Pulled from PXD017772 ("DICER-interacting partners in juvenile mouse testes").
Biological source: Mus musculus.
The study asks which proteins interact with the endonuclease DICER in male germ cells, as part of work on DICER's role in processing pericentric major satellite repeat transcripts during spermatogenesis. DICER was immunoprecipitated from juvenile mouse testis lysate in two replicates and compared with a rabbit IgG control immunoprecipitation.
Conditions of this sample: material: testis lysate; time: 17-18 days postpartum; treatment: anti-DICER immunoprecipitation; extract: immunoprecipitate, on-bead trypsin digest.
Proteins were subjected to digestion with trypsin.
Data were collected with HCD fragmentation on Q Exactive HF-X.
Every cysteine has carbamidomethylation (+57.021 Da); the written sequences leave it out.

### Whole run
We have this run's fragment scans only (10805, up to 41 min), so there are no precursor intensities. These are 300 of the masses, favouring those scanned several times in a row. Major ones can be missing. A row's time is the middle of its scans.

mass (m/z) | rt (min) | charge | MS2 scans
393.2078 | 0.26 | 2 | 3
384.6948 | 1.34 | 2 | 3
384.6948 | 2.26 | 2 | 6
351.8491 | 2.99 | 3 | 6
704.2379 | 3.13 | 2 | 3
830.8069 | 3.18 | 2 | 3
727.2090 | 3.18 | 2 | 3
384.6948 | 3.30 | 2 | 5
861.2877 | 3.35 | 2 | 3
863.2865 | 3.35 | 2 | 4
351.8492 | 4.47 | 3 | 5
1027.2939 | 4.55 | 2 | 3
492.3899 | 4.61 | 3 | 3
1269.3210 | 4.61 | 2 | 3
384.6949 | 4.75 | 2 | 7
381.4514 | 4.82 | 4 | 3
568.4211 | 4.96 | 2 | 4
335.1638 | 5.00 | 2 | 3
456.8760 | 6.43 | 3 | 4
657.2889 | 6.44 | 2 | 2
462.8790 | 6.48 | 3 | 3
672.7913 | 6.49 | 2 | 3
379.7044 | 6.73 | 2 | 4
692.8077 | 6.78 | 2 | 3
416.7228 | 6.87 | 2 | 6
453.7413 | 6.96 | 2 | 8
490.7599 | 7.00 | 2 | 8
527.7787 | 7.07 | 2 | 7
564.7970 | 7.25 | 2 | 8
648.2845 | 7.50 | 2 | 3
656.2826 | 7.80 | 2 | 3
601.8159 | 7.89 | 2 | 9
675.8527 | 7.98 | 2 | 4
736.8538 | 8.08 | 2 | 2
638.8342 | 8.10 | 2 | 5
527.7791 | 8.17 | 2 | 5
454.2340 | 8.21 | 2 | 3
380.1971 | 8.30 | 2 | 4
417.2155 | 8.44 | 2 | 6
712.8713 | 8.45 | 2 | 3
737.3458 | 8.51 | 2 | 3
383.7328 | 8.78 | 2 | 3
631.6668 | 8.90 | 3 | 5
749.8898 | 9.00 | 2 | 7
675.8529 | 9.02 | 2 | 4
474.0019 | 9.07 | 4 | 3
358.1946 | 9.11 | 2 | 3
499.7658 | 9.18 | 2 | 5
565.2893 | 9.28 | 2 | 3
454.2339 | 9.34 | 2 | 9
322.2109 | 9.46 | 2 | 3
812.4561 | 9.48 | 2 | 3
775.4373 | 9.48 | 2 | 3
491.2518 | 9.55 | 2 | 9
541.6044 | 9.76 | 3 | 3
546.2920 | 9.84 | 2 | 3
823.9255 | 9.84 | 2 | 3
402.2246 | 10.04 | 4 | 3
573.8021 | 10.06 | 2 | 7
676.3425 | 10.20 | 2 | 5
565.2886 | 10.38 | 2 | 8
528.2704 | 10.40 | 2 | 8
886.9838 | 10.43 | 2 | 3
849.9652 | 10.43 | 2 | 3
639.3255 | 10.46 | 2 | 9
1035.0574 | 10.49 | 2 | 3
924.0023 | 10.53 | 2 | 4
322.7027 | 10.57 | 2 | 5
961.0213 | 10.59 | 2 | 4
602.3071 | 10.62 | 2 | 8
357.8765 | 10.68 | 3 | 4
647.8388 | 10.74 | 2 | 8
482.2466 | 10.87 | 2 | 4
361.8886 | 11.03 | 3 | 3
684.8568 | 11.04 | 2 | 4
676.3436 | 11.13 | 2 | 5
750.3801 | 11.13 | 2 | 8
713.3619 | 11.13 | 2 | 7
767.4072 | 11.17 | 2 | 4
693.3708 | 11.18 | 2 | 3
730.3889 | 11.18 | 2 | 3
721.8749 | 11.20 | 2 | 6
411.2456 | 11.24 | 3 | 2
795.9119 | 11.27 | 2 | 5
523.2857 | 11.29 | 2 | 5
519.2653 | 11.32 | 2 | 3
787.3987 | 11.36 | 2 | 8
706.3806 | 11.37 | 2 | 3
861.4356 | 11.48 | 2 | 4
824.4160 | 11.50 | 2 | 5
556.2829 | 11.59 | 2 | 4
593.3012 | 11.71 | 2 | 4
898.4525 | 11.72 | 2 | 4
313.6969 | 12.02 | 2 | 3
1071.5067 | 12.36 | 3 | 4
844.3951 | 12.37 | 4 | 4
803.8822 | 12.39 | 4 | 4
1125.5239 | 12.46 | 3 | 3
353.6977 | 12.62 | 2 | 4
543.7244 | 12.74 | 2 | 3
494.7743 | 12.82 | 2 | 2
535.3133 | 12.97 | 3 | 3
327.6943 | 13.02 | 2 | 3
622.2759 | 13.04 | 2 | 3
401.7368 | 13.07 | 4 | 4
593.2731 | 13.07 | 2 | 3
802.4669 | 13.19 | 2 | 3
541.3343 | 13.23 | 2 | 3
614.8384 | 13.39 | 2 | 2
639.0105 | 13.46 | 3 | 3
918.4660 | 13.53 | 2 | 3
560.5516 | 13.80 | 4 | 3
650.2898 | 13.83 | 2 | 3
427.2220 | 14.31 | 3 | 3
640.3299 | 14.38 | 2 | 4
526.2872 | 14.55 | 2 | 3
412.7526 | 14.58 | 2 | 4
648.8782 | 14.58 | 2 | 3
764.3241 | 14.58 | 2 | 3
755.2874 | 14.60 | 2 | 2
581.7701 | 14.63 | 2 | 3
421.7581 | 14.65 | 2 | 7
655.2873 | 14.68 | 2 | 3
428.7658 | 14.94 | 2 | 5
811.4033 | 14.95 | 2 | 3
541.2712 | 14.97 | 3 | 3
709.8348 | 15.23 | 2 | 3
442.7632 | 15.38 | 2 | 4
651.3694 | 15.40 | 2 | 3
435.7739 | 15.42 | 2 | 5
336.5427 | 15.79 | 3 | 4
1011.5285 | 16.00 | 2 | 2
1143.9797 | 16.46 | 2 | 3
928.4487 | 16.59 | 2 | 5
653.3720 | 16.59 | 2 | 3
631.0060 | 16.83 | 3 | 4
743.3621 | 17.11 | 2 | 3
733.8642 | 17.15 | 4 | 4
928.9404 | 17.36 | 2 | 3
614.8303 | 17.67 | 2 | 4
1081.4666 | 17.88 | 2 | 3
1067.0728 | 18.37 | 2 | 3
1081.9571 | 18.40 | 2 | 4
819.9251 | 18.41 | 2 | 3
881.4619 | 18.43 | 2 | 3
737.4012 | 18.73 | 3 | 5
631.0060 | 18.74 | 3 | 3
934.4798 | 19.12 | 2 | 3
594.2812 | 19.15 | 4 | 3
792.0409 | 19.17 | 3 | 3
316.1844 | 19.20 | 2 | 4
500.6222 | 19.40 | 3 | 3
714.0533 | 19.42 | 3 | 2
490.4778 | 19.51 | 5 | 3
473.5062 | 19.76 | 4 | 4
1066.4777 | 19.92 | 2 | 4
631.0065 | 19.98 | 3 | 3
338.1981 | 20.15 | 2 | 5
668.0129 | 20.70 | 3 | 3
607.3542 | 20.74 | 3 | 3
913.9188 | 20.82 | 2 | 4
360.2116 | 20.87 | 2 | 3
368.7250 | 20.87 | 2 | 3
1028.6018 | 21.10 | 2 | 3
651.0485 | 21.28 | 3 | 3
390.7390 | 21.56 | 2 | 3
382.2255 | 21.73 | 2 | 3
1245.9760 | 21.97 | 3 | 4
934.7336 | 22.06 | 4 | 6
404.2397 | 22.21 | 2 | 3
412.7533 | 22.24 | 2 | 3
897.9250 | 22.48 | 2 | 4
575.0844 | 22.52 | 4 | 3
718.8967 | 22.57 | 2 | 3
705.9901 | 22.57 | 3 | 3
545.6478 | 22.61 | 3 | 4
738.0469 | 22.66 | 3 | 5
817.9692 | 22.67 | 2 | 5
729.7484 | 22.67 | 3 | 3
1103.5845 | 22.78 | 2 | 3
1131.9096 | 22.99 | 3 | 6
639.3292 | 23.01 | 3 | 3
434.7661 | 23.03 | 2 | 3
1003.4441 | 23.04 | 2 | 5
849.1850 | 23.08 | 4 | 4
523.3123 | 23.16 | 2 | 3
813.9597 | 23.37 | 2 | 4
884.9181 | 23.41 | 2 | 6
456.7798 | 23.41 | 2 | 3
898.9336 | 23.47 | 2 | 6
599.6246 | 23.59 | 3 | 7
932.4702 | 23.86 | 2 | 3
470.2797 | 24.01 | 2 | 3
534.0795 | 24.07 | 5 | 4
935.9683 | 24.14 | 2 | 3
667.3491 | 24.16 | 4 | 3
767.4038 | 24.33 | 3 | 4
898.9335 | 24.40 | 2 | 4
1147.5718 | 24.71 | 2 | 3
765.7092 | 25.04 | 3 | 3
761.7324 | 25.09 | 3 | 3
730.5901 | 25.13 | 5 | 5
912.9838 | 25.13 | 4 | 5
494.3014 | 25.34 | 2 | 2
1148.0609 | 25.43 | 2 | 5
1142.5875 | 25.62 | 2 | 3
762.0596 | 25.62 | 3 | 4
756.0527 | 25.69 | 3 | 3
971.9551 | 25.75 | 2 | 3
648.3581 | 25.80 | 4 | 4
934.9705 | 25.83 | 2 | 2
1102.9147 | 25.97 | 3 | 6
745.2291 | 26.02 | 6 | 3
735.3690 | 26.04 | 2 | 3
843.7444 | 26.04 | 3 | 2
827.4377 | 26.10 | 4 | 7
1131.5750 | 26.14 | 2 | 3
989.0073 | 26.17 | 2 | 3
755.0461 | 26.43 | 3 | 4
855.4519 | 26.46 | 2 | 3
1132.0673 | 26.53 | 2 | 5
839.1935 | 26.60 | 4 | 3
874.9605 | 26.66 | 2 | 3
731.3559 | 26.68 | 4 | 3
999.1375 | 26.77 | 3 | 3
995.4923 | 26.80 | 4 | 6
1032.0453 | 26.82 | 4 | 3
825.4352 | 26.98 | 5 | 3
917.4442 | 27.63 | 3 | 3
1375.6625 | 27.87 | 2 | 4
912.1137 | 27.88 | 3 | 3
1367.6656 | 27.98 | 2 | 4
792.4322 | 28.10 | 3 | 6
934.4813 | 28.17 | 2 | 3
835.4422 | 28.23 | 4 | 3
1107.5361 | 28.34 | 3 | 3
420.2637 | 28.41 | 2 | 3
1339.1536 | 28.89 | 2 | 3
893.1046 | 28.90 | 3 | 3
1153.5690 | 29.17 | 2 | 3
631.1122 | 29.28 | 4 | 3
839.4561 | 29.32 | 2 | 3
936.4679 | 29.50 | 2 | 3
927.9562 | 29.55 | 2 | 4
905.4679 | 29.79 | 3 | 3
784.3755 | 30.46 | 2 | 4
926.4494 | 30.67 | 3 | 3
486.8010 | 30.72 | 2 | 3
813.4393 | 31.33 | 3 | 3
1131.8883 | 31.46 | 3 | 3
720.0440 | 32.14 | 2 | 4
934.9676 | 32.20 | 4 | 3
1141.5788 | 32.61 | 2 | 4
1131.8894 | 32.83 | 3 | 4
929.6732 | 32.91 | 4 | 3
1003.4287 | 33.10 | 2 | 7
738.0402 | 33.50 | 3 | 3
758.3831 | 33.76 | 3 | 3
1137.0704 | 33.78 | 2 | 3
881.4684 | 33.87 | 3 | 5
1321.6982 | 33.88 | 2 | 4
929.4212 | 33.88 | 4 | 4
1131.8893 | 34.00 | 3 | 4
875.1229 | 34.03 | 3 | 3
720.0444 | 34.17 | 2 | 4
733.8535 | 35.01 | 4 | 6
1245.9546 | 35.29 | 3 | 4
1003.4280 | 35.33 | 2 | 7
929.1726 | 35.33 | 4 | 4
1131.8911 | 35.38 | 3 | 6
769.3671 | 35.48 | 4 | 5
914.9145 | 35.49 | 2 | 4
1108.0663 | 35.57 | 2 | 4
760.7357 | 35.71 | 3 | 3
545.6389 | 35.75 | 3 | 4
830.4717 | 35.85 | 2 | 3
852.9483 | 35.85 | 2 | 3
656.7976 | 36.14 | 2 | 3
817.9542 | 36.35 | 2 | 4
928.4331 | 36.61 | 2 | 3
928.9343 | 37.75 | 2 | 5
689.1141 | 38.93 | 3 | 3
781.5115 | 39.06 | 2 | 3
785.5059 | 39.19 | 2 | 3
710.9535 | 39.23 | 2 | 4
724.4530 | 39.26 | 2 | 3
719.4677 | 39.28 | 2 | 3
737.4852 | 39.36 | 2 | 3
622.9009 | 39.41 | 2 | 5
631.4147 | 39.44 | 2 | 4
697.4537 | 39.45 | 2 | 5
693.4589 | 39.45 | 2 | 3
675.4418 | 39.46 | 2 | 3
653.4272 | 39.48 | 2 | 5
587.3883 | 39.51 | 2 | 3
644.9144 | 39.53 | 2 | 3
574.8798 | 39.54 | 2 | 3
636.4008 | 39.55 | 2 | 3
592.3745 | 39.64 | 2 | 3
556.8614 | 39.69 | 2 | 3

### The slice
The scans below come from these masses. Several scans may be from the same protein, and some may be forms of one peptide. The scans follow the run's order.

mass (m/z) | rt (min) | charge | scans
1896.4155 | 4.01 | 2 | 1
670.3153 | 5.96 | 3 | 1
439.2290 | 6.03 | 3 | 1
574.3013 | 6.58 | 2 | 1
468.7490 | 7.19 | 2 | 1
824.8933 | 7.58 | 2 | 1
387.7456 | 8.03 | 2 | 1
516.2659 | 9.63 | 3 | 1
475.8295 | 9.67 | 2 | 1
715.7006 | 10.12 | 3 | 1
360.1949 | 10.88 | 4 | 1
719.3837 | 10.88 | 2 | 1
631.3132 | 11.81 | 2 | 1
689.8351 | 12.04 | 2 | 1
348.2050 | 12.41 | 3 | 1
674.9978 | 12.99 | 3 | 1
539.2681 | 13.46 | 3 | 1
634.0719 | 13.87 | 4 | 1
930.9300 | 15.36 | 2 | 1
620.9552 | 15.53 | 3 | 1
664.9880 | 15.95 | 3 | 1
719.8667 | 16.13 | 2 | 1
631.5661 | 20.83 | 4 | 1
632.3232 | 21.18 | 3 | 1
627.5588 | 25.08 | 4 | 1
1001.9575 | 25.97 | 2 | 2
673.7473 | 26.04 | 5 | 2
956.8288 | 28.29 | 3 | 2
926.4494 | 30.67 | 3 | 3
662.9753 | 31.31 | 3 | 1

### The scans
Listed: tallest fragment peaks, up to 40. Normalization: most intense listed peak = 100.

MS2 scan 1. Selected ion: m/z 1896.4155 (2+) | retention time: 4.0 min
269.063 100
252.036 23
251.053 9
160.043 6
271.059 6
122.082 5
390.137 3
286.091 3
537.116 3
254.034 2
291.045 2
Candidate: no confident match

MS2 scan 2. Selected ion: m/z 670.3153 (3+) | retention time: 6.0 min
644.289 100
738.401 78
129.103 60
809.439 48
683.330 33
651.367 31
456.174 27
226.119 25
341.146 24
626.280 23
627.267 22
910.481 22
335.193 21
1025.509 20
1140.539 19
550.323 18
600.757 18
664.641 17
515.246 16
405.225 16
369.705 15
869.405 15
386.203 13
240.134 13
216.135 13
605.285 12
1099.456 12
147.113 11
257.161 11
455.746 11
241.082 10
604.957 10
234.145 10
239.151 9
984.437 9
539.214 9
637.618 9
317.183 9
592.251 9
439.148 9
Candidate: KQEEEPQDDTASTSKTSK
Confidence: very strong
Fragment ions: 147.11 (y1); 234.15 (y2); 335.19 (y3); 550.32 (y5); 651.37 (y6); 738.40 (y7); 369.71 (y7++); 809.44 (y8); 405.23 (y8++); 910.48 (y9); 455.75 (y9++); 1025.51 (y10); 1140.54 (y11); 683.33 (y13++); 257.16 (b2); 386.20 (b3); 515.25 (b4); 644.29 (b5); 869.41 (b7); 984.44 (b8); 1099.46 (b9); 600.76 (b10++); 129.10 (y1-H2O); 216.14 (y2-H2O); 317.18 (y3-H2O); 239.15 (b2-H2O); 240.13 (b2-NH3); 626.28 (b5-H2O); 627.27 (b5-NH3); 664.64 (precursor-NH3+++); 226.12 (PQ internal); 341.15 (PQD internal); 456.17 (PQDD internal)

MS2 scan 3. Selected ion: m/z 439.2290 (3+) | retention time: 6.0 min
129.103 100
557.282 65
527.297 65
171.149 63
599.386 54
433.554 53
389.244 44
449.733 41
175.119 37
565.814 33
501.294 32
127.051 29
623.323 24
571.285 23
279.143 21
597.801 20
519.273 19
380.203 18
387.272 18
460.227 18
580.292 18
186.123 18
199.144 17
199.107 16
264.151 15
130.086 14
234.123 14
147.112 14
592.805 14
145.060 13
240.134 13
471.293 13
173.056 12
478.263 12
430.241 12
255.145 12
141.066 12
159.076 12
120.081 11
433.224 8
Candidate: NFRGQRPGGGNR
Confidence: strong
Fragment ions: 175.12 (y1); 460.23 (y5); 557.28 (y6); 279.14 (y6++); 449.73 (y9++); 380.20 (b6++); 571.29 (b11++); 519.27 (y10-NH3++); 592.81 (y11-NH3++); 234.12 (a2); 433.22 (precursor-H2O+++); 433.55 (precursor-NH3+++); 120.08 (imm F)

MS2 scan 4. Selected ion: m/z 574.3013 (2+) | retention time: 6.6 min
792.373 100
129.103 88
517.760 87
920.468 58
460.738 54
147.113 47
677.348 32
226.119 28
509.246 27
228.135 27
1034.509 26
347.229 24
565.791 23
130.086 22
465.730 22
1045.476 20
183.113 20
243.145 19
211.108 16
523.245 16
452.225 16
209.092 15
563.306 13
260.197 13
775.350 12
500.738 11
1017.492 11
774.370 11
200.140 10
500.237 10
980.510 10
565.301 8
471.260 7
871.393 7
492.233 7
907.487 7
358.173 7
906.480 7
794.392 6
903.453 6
Candidate: INKDNSESLK
Confidence: very strong
Fragment ions: 147.11 (y1); 260.20 (y2); 347.23 (y3); 563.31 (y5); 677.35 (y6); 792.37 (y7); 920.47 (y8); 460.74 (y8++); 1034.51 (y9); 517.76 (y9++); 228.14 (b2); 471.26 (b4); 129.10 (y1-H2O); 130.09 (y1-NH3); 774.37 (y7-H2O); 775.35 (y7-NH3); 452.23 (y8-NH3++); 1017.49 (y9-NH3); 509.25 (y9-NH3++); 211.11 (b2-NH3); 200.14 (a2); 565.30 (precursor-H2O++); 565.79 (precursor-NH3++); 243.15 (NK internal); 358.17 (NKD internal)

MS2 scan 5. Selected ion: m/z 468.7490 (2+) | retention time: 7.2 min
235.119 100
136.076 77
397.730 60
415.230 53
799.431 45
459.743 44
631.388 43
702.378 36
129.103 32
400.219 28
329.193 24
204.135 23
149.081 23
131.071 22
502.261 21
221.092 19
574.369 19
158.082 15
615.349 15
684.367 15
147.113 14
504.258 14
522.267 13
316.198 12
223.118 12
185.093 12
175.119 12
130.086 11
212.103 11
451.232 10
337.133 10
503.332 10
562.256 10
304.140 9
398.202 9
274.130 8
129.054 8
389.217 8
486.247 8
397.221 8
Candidate: HPSLSPNGK
Confidence: very strong
Fragment ions: 147.11 (y1); 204.14 (y2); 415.23 (y4); 502.26 (y5); 615.35 (y6); 702.38 (y7); 799.43 (y8); 400.22 (y8++); 235.12 (b2); 522.27 (b5); 129.10 (y1-H2O); 130.09 (y1-NH3); 397.22 (y4-H2O); 398.20 (y4-NH3); 684.37 (y7-H2O); 304.14 (b3-H2O); 504.26 (b5-H2O); 459.74 (precursor-H2O++); 185.09 (PS internal); 212.10 (PN internal)

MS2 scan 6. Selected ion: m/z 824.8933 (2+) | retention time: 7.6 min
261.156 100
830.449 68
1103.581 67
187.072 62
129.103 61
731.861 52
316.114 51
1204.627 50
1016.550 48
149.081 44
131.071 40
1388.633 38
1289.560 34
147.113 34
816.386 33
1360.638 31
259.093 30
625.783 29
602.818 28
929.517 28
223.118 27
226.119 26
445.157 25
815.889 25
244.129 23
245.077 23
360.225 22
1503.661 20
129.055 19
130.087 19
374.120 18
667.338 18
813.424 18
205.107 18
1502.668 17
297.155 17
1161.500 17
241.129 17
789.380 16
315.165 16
Candidate: ADEETSSVGREQVNK
Confidence: very strong
Fragment ions: 147.11 (y1); 261.16 (y2); 360.23 (y3); 830.45 (y7); 929.52 (y8); 1016.55 (y9); 1103.58 (y10); 1204.63 (y11); 602.82 (y11++); 667.34 (y12++); 731.86 (y13++); 789.38 (y14++); 187.07 (b2); 316.11 (b3); 445.16 (b4); 1161.50 (b11); 1289.56 (b12); 1388.63 (b13); 1502.67 (b14); 129.10 (y1-H2O); 130.09 (y1-NH3); 244.13 (y2-NH3); 813.42 (y7-NH3); 1360.64 (a13); 815.89 (precursor-H2O++); 816.39 (precursor-NH3++); 245.08 (DE internal); 259.09 (EE internal); 374.12 (DEE internal); 1503.66 (b14 isotope)

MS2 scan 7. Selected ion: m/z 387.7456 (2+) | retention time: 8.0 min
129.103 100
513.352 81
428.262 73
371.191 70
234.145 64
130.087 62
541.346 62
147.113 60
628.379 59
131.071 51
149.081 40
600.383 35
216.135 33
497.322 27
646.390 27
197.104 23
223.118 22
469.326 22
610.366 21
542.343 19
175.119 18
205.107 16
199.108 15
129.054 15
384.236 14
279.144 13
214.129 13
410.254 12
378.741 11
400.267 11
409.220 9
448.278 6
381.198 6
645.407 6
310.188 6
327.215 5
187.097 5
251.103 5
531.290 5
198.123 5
Candidate: LRGTISK
Confidence: strong
Fragment ions: 147.11 (y1); 234.15 (y2); 448.28 (y4); 327.22 (b3); 428.26 (b4); 541.35 (b5); 628.38 (b6); 129.10 (y1-H2O); 130.09 (y1-NH3); 216.14 (y2-H2O); 310.19 (b3-NH3); 410.25 (b4-H2O); 610.37 (b6-H2O); 400.27 (a4); 513.35 (a5); 600.38 (a6); 378.74 (precursor-H2O++); 214.13 (RG internal)

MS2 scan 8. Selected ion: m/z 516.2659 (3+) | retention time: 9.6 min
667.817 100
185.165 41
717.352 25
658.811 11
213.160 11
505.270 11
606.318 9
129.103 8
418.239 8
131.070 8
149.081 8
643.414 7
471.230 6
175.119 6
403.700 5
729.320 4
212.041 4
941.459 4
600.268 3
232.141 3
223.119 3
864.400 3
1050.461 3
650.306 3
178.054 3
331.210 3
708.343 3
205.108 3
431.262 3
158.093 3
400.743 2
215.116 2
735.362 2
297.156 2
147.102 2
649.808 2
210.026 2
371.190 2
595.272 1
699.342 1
Candidate: LVGARADEETSSVGR
Confidence: very strong
Fragment ions: 175.12 (y1); 232.14 (y2); 331.21 (y3); 418.24 (y4); 505.27 (y5); 606.32 (y6); 735.36 (y7); 864.40 (y8); 1050.46 (y10); 667.82 (y13++); 717.35 (y14++); 213.16 (b2); 941.46 (b9); 471.23 (b9++); 158.09 (y1-NH3); 215.12 (y2-NH3); 595.27 (y11-NH3++); 658.81 (y13-H2O++); 708.34 (y14-H2O++); 649.81 (b13-NH3++); 185.17 (a2); 650.31 (b13-NH3++ isotope)

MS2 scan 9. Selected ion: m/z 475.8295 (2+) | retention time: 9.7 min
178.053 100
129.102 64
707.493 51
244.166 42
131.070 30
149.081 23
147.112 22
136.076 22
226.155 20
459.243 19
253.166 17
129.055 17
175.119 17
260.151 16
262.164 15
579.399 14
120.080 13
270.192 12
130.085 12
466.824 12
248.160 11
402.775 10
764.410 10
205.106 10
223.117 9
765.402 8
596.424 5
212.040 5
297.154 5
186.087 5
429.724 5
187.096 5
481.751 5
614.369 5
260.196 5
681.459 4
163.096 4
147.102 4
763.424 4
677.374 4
Candidate: unassigned

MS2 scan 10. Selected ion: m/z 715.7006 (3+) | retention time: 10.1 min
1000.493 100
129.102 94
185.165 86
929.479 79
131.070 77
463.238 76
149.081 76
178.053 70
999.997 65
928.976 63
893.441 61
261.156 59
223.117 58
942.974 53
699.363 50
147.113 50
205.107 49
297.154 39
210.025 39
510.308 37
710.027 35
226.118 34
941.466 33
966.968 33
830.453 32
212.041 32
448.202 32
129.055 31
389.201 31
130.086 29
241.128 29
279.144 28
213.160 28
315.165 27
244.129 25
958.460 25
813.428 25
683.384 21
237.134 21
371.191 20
Relative to scan 6, the neutral mass is about 496.31 Da heavier. Recurring here: scan 6's y1, y2 and y7. Moved by the same mass: that scan's b2 to 683.38 (b7 here), b4 to 941.47 (b9 here).
Candidate: LVGARADEETSSVGREQVNK
Confidence: strong
Fragment ions: 147.11 (y1); 261.16 (y2); 830.45 (y7); 966.97 (y18++); 213.16 (b2); 683.38 (b7); 941.47 (b9); 893.44 (b17++); 942.97 (b18++); 1000.00 (b19++); 129.10 (y1-H2O); 130.09 (y1-NH3); 244.13 (y2-NH3); 813.43 (y7-NH3); 958.46 (y18-NH3++); 185.17 (a2); 710.03 (precursor-NH3+++); 1000.49 (b19++ isotope)

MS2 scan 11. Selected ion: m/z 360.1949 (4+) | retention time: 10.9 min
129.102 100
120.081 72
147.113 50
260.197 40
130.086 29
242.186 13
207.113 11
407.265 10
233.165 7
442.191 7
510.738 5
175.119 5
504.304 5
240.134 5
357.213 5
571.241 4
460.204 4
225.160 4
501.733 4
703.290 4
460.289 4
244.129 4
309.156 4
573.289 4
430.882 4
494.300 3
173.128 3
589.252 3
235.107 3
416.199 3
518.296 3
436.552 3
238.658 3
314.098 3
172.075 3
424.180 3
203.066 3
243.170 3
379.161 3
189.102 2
Candidate: LKDSEKENSFLK
Confidence: very strong
Fragment ions: 147.11 (y1); 260.20 (y2); 407.27 (y3); 494.30 (y4); 242.19 (b2); 357.21 (b3); 573.29 (b5); 129.10 (y1-H2O); 130.09 (y1-NH3); 243.17 (y2-NH3); 225.16 (b2-NH3); 203.07 (DS internal); 207.11 (SF-CO internal); 235.11 (SF internal); 244.13 (KD internal); 460.20 (KDSE internal); 120.08 (imm F)

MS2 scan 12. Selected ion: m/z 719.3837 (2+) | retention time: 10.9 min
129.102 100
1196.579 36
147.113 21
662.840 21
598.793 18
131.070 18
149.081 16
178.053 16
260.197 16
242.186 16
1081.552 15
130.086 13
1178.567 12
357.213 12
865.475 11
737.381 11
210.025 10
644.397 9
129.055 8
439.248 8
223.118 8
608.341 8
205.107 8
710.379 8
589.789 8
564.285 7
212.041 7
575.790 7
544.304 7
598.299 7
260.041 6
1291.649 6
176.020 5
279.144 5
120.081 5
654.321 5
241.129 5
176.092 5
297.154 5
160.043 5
The same neutral mass as scan 11, in a different charge state and at about the same time. The peaks in common include that scan's b2, b3, y1 and y2.
Candidate: LKDSEKENSFLK
Confidence: very strong
Fragment ions: 147.11 (y1); 260.20 (y2); 608.34 (y5); 737.38 (y6); 865.48 (y7); 1081.55 (y9); 1196.58 (y10); 598.79 (y10++); 662.84 (y11++); 242.19 (b2); 357.21 (b3); 1178.57 (b10); 589.79 (b10++); 1291.65 (b11); 129.10 (y1-H2O); 130.09 (y1-NH3); 654.32 (y11-NH3++); 710.38 (precursor-H2O++); 120.08 (imm F)

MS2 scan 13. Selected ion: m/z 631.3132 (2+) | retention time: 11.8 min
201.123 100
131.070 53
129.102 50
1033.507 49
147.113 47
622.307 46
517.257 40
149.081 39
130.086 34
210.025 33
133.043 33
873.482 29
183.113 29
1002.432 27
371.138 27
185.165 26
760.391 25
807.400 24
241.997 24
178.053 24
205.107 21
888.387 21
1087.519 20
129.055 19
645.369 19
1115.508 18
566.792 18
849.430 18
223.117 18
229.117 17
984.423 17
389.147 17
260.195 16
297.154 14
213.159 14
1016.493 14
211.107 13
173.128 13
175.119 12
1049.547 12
Candidate: EVCIDRDNLK
Confidence: very strong
Fragment ions: 147.11 (y1); 260.20 (y2); 645.37 (y5); 760.39 (y6); 873.48 (y7); 1033.51 (y8); 517.26 (y8++); 566.79 (y9++); 229.12 (b2); 389.15 (b3); 888.39 (b7); 1002.43 (b8); 1115.51 (b9); 129.10 (y1-H2O); 130.09 (y1-NH3); 1016.49 (y8-NH3); 211.11 (b2-H2O); 371.14 (b3-H2O); 984.42 (b8-H2O); 201.12 (a2); 1087.52 (a9); 622.31 (precursor-H2O++); 133.04 (imm C(cam))

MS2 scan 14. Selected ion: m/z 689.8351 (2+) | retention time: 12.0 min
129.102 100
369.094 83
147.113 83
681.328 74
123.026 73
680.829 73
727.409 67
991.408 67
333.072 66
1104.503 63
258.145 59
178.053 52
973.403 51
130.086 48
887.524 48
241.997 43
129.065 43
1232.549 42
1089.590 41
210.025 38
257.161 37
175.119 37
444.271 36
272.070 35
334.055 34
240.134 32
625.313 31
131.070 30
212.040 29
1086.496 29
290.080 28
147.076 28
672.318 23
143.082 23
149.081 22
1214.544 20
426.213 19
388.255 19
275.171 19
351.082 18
Candidate: ECSDLRTELQK
Confidence: very strong
Fragment ions: 147.11 (y1); 275.17 (y2); 388.26 (y3); 887.52 (y7); 444.27 (y7++); 1089.59 (y9); 625.31 (y10++); 290.08 (b2); 991.41 (b8); 1104.50 (b9); 1232.55 (b10); 129.10 (y1-H2O); 130.09 (y1-NH3); 257.16 (y2-H2O); 258.15 (y2-NH3); 272.07 (b2-H2O); 973.40 (b8-H2O); 1086.50 (b9-H2O); 1214.54 (b10-H2O); 680.83 (precursor-H2O++); 681.33 (precursor-NH3++)

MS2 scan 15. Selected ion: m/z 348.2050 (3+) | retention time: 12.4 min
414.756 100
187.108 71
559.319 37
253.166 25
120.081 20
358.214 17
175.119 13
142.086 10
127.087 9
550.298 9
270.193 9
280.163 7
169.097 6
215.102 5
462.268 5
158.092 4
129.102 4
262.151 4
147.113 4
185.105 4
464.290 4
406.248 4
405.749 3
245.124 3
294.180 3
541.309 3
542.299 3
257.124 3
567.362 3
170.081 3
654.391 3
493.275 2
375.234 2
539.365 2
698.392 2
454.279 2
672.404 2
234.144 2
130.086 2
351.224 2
Candidate: DVIRPSLSR
Confidence: very strong
Fragment ions: 175.12 (y1); 262.15 (y2); 375.23 (y3); 462.27 (y4); 559.32 (y5); 280.16 (y5++); 358.21 (y6++); 414.76 (y7++); 464.29 (y8++); 215.10 (b2); 158.09 (y1-NH3); 245.12 (y2-NH3); 541.31 (y5-H2O); 698.39 (y6-NH3); 405.75 (y7-H2O++); 187.11 (a2); 270.19 (IR internal); 454.28 (IRPS internal); 406.25 (y7-H2O++ isotope)

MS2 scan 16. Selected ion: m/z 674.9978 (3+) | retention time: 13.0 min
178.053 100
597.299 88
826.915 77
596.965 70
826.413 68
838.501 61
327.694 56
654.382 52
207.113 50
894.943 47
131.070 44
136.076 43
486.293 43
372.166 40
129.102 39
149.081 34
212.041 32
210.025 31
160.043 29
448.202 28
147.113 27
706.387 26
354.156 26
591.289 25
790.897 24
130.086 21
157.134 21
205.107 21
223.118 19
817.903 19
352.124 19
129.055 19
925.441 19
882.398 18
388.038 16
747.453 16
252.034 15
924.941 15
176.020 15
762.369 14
Candidate: AYHAYREVCIDRDNLK
Confidence: strong
Fragment ions: 147.11 (y1); 790.90 (y12++); 826.41 (y13++); 894.94 (y14++); 596.97 (y14+++); 372.17 (b3); 762.37 (b6); 882.40 (b14++); 129.10 (y1-H2O); 130.09 (y1-NH3); 817.90 (y13-NH3++); 354.16 (b3-H2O); 207.11 (a2); 136.08 (imm Y); 597.30 (y14+++ isotope); 826.92 (y13++ isotope)

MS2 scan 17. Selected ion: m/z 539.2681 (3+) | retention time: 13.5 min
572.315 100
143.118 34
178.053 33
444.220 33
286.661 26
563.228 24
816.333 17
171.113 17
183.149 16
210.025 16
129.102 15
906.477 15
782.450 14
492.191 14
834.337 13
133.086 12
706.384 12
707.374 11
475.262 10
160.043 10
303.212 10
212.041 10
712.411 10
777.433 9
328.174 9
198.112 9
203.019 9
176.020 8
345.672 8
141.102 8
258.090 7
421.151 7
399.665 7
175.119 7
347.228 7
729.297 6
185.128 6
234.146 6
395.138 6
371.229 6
Candidate: APCYAPSSPLPGDRK
Confidence: strong
Fragment ions: 303.21 (y2); 475.26 (y4); 572.32 (y5); 286.66 (y5++); 782.45 (y7); 492.19 (b4); 563.23 (b5); 834.34 (b8); 129.10 (y1-H2O); 729.30 (b7-H2O); 816.33 (b8-H2O); 141.10 (a2); 258.09 (PC internal); 395.14 (CYA internal); 421.15 (PCY internal)

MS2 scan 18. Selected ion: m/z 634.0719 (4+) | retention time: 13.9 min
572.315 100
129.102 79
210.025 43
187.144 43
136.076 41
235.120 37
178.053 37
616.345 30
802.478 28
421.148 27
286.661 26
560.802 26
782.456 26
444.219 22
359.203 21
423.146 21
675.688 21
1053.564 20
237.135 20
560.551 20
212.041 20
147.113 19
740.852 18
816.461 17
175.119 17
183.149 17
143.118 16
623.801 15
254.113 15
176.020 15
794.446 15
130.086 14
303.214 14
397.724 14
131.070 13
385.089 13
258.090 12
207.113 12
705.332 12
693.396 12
Against scan 17, the neutral mass is about 917.48 Da heavier. Recurring here: scan 17's y2, y5, y5++ and y7.
Candidate: HPSLSPNGKAPCYAPSSPLPGDRK
Confidence: strong
Fragment ions: 147.11 (y1); 303.21 (y2); 572.32 (y5); 286.66 (y5++); 782.46 (y7); 1053.56 (y10); 235.12 (b2); 623.80 (b12++); 705.33 (b13++); 740.85 (b14++); 129.10 (y1-H2O); 130.09 (y1-NH3); 136.08 (imm Y)

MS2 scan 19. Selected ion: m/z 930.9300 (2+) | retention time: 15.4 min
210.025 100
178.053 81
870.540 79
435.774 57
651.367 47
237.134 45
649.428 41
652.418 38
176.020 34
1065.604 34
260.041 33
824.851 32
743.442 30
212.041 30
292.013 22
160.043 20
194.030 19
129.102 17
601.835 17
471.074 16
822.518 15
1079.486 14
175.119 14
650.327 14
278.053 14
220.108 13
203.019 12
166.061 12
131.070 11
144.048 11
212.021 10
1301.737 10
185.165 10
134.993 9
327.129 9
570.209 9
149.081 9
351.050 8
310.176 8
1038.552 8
Candidate: LVPNDGADFPEHSSYGR
Confidence: weak
Fragment ions: 175.12 (y1); 1079.49 (y9); 824.85 (y15++); 650.33 (b7-NH3); 185.17 (a2)

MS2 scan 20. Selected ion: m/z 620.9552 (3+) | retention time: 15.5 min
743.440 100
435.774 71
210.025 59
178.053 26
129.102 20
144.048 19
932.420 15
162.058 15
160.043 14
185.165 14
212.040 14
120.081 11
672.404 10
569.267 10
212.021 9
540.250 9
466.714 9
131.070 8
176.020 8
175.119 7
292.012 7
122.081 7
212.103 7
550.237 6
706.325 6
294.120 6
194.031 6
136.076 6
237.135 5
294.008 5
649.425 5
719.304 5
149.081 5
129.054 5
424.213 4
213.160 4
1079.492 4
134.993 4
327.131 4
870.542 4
Candidate: LVPNDGADFPEHSSYGR
Confidence: strong
Fragment ions: 175.12 (y1); 569.27 (y5); 706.33 (y6); 932.42 (y8); 466.71 (y8++); 1079.49 (y9); 540.25 (y9++); 719.30 (y13++); 550.24 (y15+++); 213.16 (b2); 185.17 (a2); 120.08 (imm F); 136.08 (imm Y)

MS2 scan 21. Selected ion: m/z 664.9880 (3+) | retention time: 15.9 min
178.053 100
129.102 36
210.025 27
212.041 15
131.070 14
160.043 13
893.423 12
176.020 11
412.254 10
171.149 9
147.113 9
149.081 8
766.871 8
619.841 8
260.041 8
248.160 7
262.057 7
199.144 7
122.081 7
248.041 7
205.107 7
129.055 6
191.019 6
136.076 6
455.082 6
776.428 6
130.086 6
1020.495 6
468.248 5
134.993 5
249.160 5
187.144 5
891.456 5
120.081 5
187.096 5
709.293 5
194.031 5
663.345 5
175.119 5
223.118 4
Candidate: KACTPVGCVEDLGRDSTK
Confidence: strong
Fragment ions: 147.11 (y1); 248.16 (y2); 663.35 (y6); 776.43 (y7); 891.46 (y8); 1020.50 (y9); 766.87 (y14++); 129.10 (y1-H2O); 130.09 (y1-NH3)

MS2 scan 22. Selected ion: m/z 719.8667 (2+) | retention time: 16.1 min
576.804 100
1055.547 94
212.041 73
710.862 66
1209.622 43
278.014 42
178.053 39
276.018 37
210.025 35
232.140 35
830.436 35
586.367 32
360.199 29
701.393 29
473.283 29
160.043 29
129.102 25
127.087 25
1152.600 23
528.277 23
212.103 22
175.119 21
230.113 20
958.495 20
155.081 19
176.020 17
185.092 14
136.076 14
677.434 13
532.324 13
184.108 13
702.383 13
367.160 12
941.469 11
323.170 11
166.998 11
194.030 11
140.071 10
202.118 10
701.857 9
Candidate: QTGPPQEDILQGR
Confidence: very strong
Fragment ions: 175.12 (y1); 232.14 (y2); 360.20 (y3); 473.28 (y4); 586.37 (y5); 701.39 (y6); 830.44 (y7); 958.50 (y8); 1055.55 (y9); 528.28 (y9++); 1152.60 (y10); 576.80 (y10++); 1209.62 (y11); 230.11 (b2); 941.47 (y8-NH3); 212.10 (b2-H2O); 367.16 (b4-NH3); 202.12 (a2); 710.86 (precursor-H2O++); 127.09 (GP-CO internal); 155.08 (GP internal); 323.17 (PPQ internal)

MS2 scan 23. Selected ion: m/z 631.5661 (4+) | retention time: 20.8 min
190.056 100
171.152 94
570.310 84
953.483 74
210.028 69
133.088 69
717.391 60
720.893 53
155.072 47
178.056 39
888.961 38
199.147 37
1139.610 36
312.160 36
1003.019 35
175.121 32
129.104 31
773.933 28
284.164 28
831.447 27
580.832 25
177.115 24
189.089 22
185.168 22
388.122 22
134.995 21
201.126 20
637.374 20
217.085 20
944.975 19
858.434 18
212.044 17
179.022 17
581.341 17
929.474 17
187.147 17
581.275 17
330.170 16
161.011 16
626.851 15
Candidate: [Acetyl]-M[Oxidation]DTLVEDDICILNHEKAHRR
Confidence: strong
Fragment ions: 175.12 (y1); 580.83 (y9++); 637.37 (y10++); 717.39 (y11++); 773.93 (y12++); 831.45 (y13++); 888.96 (y14++); 953.48 (y15++); 1003.02 (y16++); 190.06 (b1); 944.98 (y15-NH3++); 388.12 (b3-H2O); 312.16 (DTL-H2O internal); 330.17 (DTL internal)

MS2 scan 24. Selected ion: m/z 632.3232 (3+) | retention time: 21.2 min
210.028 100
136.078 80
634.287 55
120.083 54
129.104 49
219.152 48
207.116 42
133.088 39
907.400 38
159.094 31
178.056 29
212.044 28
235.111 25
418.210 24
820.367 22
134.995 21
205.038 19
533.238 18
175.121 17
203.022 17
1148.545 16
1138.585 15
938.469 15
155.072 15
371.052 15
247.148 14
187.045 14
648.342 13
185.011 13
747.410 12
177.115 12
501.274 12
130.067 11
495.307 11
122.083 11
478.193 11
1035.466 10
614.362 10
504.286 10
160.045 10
Candidate: VFSDKAVLQSWTDNER
Confidence: strong
Fragment ions: 175.12 (y1); 418.21 (y3); 533.24 (y4); 634.29 (y5); 820.37 (y6); 907.40 (y7); 1035.47 (y8); 1148.55 (y9); 247.15 (b2); 648.34 (b6); 747.41 (b7); 219.15 (a2); 120.08 (imm F); 159.09 (imm W)

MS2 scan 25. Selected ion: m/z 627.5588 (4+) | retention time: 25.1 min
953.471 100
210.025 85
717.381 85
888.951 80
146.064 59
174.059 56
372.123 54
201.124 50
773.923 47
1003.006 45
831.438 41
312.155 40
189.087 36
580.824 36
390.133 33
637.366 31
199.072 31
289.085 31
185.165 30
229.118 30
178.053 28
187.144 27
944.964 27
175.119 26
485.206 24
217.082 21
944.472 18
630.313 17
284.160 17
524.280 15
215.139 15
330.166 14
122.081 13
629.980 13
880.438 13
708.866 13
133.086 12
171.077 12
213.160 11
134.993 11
Relative to scan 23, this peptide measures about 16.03 Da lighter. Shared peaks include that scan's y9++, y10++, y11++, y12++, y13++, y14++, y15++ and y16++.
Candidate: [Acetyl]-MDTLVEDDICILNHEKAHRR
Confidence: very strong
Fragment ions: 175.12 (y1); 524.28 (y8++); 580.82 (y9++); 637.37 (y10++); 717.38 (y11++); 773.92 (y12++); 831.44 (y13++); 888.95 (y14++); 953.47 (y15++); 1003.01 (y16++); 174.06 (b1); 289.09 (b2); 390.13 (b3); 708.87 (y11-NH3++); 880.44 (y14-NH3++); 944.47 (y15-H2O++); 944.96 (y15-NH3++); 372.12 (b3-H2O); 485.21 (b4-H2O); 146.06 (a1); 185.17 (LV-CO internal); 187.14 (TL-CO internal); 189.09 (DT-CO internal); 199.07 (DT-H2O internal); 201.12 (VE-CO internal); 213.16 (LV internal); 215.14 (TL internal); 217.08 (DT internal); 229.12 (VE internal); 312.16 (DTL-H2O internal); 330.17 (DTL internal)

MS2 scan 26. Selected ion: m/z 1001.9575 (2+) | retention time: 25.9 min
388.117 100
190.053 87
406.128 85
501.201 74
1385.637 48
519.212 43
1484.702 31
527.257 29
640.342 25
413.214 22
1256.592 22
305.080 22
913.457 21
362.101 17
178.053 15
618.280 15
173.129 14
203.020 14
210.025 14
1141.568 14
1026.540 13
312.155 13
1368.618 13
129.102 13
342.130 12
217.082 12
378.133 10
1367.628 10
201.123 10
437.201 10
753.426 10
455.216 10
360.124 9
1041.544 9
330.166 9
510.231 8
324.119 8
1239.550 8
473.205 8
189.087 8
Candidate: [Acetyl]-M[Oxidation]DTLVEDDICILNHEK
Confidence: very strong
Fragment ions: 413.21 (y3); 527.26 (y4); 640.34 (y5); 753.43 (y6); 913.46 (y7); 1026.54 (y8); 1141.57 (y9); 1256.59 (y10); 1385.64 (y11); 1484.70 (y12); 190.05 (b1); 305.08 (b2); 406.13 (b3); 519.21 (b4); 618.28 (b5); 129.10 (y1-H2O); 510.23 (y4-NH3); 1367.63 (y11-H2O); 1368.62 (y11-NH3); 342.13 (b3-CH4SO); 388.12 (b3-H2O); 455.22 (b4-CH4SO); 501.20 (b4-H2O); 378.13 (a3); 189.09 (DT-CO internal); 217.08 (DT internal); 312.16 (DTL-H2O internal); 330.17 (DTL internal)

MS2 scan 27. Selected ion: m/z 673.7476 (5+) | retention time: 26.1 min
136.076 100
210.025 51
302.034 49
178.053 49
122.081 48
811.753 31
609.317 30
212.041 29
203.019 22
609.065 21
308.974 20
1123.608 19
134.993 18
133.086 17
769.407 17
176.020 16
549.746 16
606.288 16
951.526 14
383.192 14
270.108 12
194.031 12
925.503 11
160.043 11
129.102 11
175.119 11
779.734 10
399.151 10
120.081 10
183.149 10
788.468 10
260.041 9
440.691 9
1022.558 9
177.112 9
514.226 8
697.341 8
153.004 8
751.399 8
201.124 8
Candidate: EAVTPLSAYPGDESVASHFALVTAYEDIKKR
Confidence: weak
Fragment ions: 175.12 (y1); 788.47 (y6); 951.53 (y7); 1022.56 (y8); 1123.61 (y9); 811.75 (y22+++); 769.41 (b8); 383.19 (b4-H2O); 751.40 (b8-H2O); 270.11 (PGD internal); 399.15 (PGDE internal); 120.08 (imm F); 136.08 (imm Y)

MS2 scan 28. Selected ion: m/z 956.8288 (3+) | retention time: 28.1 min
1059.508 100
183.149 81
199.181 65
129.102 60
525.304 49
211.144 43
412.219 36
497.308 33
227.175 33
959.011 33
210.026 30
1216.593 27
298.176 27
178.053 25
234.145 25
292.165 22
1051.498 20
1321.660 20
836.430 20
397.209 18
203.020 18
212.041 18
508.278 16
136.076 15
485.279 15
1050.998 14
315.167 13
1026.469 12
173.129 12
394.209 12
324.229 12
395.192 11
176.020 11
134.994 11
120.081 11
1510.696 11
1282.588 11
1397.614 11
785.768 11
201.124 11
Candidate: ILPLSNLPPLHYLDQQNQNCLYKS
Confidence: strong
Fragment ions: 234.15 (y2); 397.21 (y3); 1026.47 (y8); 1282.59 (y10); 1397.61 (y11); 1510.70 (y12); 1059.51 (y17++); 1216.59 (y20++); 1321.66 (y22++); 227.18 (b2); 324.23 (b3); 1051.00 (y17-NH3++); 199.18 (a2); 298.18 (PLS internal); 315.17 (LSN internal); 412.22 (PLSN internal); 525.30 (PLSNL internal); 136.08 (imm Y); 1051.50 (y17-NH3++ isotope)

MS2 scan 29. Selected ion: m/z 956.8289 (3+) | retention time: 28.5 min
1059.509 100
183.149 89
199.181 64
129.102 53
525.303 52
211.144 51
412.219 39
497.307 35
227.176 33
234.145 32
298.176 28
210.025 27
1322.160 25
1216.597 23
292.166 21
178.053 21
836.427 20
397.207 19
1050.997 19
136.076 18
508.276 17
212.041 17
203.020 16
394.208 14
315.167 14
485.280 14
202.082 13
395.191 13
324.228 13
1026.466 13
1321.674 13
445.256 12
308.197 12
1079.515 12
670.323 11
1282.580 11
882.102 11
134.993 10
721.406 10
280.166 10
The same precursor as scan 28 and at about the same time. Shared peaks include that scan's b2, b3, y2, y3, y8, y10, y17++ and y20++.
Candidate: ILPLSNLPPLHYLDQQNQNCLYKS
Confidence: strong
Fragment ions: 234.15 (y2); 397.21 (y3); 670.32 (y5); 1026.47 (y8); 1282.58 (y10); 1059.51 (y17++); 1216.60 (y20++); 227.18 (b2); 324.23 (b3); 1051.00 (y17-NH3++); 199.18 (a2); 280.17 (PLS-H2O internal); 298.18 (PLS internal); 308.20 (LPP internal); 315.17 (LSN internal); 412.22 (PLSN internal); 445.26 (PPLH internal); 525.30 (PLSNL internal); 721.41 (PPLHYL internal); 136.08 (imm Y)

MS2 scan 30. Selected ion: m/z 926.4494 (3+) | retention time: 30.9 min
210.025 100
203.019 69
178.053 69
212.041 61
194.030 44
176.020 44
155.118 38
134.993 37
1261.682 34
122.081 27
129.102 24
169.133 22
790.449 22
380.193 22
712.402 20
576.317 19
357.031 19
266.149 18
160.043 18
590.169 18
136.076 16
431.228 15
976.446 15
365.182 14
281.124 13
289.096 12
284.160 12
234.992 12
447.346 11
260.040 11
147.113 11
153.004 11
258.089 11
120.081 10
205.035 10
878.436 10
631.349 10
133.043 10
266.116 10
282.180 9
Candidate: no reliable match

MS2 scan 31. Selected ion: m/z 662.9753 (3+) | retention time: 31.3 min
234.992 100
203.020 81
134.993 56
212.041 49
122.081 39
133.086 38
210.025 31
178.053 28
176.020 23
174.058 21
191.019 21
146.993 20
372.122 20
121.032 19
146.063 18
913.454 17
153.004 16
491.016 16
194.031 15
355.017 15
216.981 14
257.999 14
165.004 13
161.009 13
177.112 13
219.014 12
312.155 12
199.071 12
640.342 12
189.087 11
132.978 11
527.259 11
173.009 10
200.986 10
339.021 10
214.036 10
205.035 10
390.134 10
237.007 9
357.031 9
Relative to scan 26, the neutral mass is about 16.00 Da lighter. Shared peaks include scan 26's y4, y5 and y7. Moved by the same mass: scan 26's b1 to 174.06, b3 to 390.13.
Candidate: [Acetyl]-MDTLVEDDICILNHEK
Confidence: strong
Fragment ions: 527.26 (y4); 640.34 (y5); 913.45 (y7); 174.06 (b1); 390.13 (b3); 372.12 (b3-H2O); 146.06 (a1)

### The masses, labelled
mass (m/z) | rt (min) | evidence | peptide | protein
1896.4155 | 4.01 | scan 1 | unknown | -
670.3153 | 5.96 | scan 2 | KQEEEPQDDTASTSKTSK | Ddx21
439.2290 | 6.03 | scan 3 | NFRGQRPGGGNR | Ddx21
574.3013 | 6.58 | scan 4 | INKDNSESLK | Azi2
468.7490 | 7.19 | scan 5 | HPSLSPNGK | Azi2
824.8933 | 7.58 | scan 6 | ADEETSSVGREQVNK | Azi2
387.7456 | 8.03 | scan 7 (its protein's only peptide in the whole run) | LRGTISK | Rfx5 (rests on one peptide)
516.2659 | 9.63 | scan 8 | LVGARADEETSSVGR | Azi2
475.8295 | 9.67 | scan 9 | unknown | -
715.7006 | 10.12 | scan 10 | LVGARADEETSSVGREQVNK | Azi2
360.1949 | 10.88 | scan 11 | LKDSEKENSFLK | Azi2
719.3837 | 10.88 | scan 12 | LKDSEKENSFLK | Azi2
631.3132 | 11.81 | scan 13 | EVCIDRDNLK | Azi2
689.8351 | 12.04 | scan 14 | ECSDLRTELQK | Azi2
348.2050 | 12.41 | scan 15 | DVIRPSLSR | Azi2
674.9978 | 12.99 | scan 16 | AYHAYREVCIDRDNLK | Azi2
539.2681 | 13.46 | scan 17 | APCYAPSSPLPGDRK | Azi2
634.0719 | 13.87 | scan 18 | HPSLSPNGKAPCYAPSSPLPGDRK | Azi2
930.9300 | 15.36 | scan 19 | LVPNDGADFPEHSSYGR (uncertain) | Azi2, if the peptide is right
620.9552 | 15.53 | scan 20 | LVPNDGADFPEHSSYGR | Azi2
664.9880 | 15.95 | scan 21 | KACTPVGCVEDLGRDSTK | Azi2
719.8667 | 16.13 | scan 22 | QTGPPQEDILQGR | Azi2
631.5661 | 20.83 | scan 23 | [Acetyl]-M[Oxidation]DTLVEDDICILNHEKAHRR | Azi2
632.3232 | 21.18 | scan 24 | VFSDKAVLQSWTDNER | Azi2
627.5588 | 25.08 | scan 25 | [Acetyl]-MDTLVEDDICILNHEKAHRR | Azi2
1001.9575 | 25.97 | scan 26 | [Acetyl]-M[Oxidation]DTLVEDDICILNHEK | Azi2
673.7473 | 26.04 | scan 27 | EAVTPLSAYPGDESVASHFALVTAYEDIKKR (uncertain) | Azi2, if the peptide is right
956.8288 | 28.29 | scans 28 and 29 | ILPLSNLPPLHYLDQQNQNCLYKS | Azi2
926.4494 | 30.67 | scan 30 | unknown | -
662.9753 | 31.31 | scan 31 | [Acetyl]-MDTLVEDDICILNHEK | Azi2

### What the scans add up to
- Scans 2 and 3: 2 peptides of Nucleolar RNA helicase 2 (Ddx21, Q9JIK5). These scans cover residues 78-95 and 828-839 of its 851 residues.
- Scans 4, 5, 6, 8, 10, 11, 12, 13, 14, 15, 16, 17, 18, 20, 21, 22, 23, 24, 25, 26, 28, 29 and 31: 19 peptides of 5-azacytidine-induced protein 2 (Azi2, Q9QYP6). These scans cover residues 1-20, 52-63, 73-108, 114-123, 183-193, 196-217, 268-285, 298-354 and 382-405 of its 405 residues. Scans 19 and 27 may belong here too.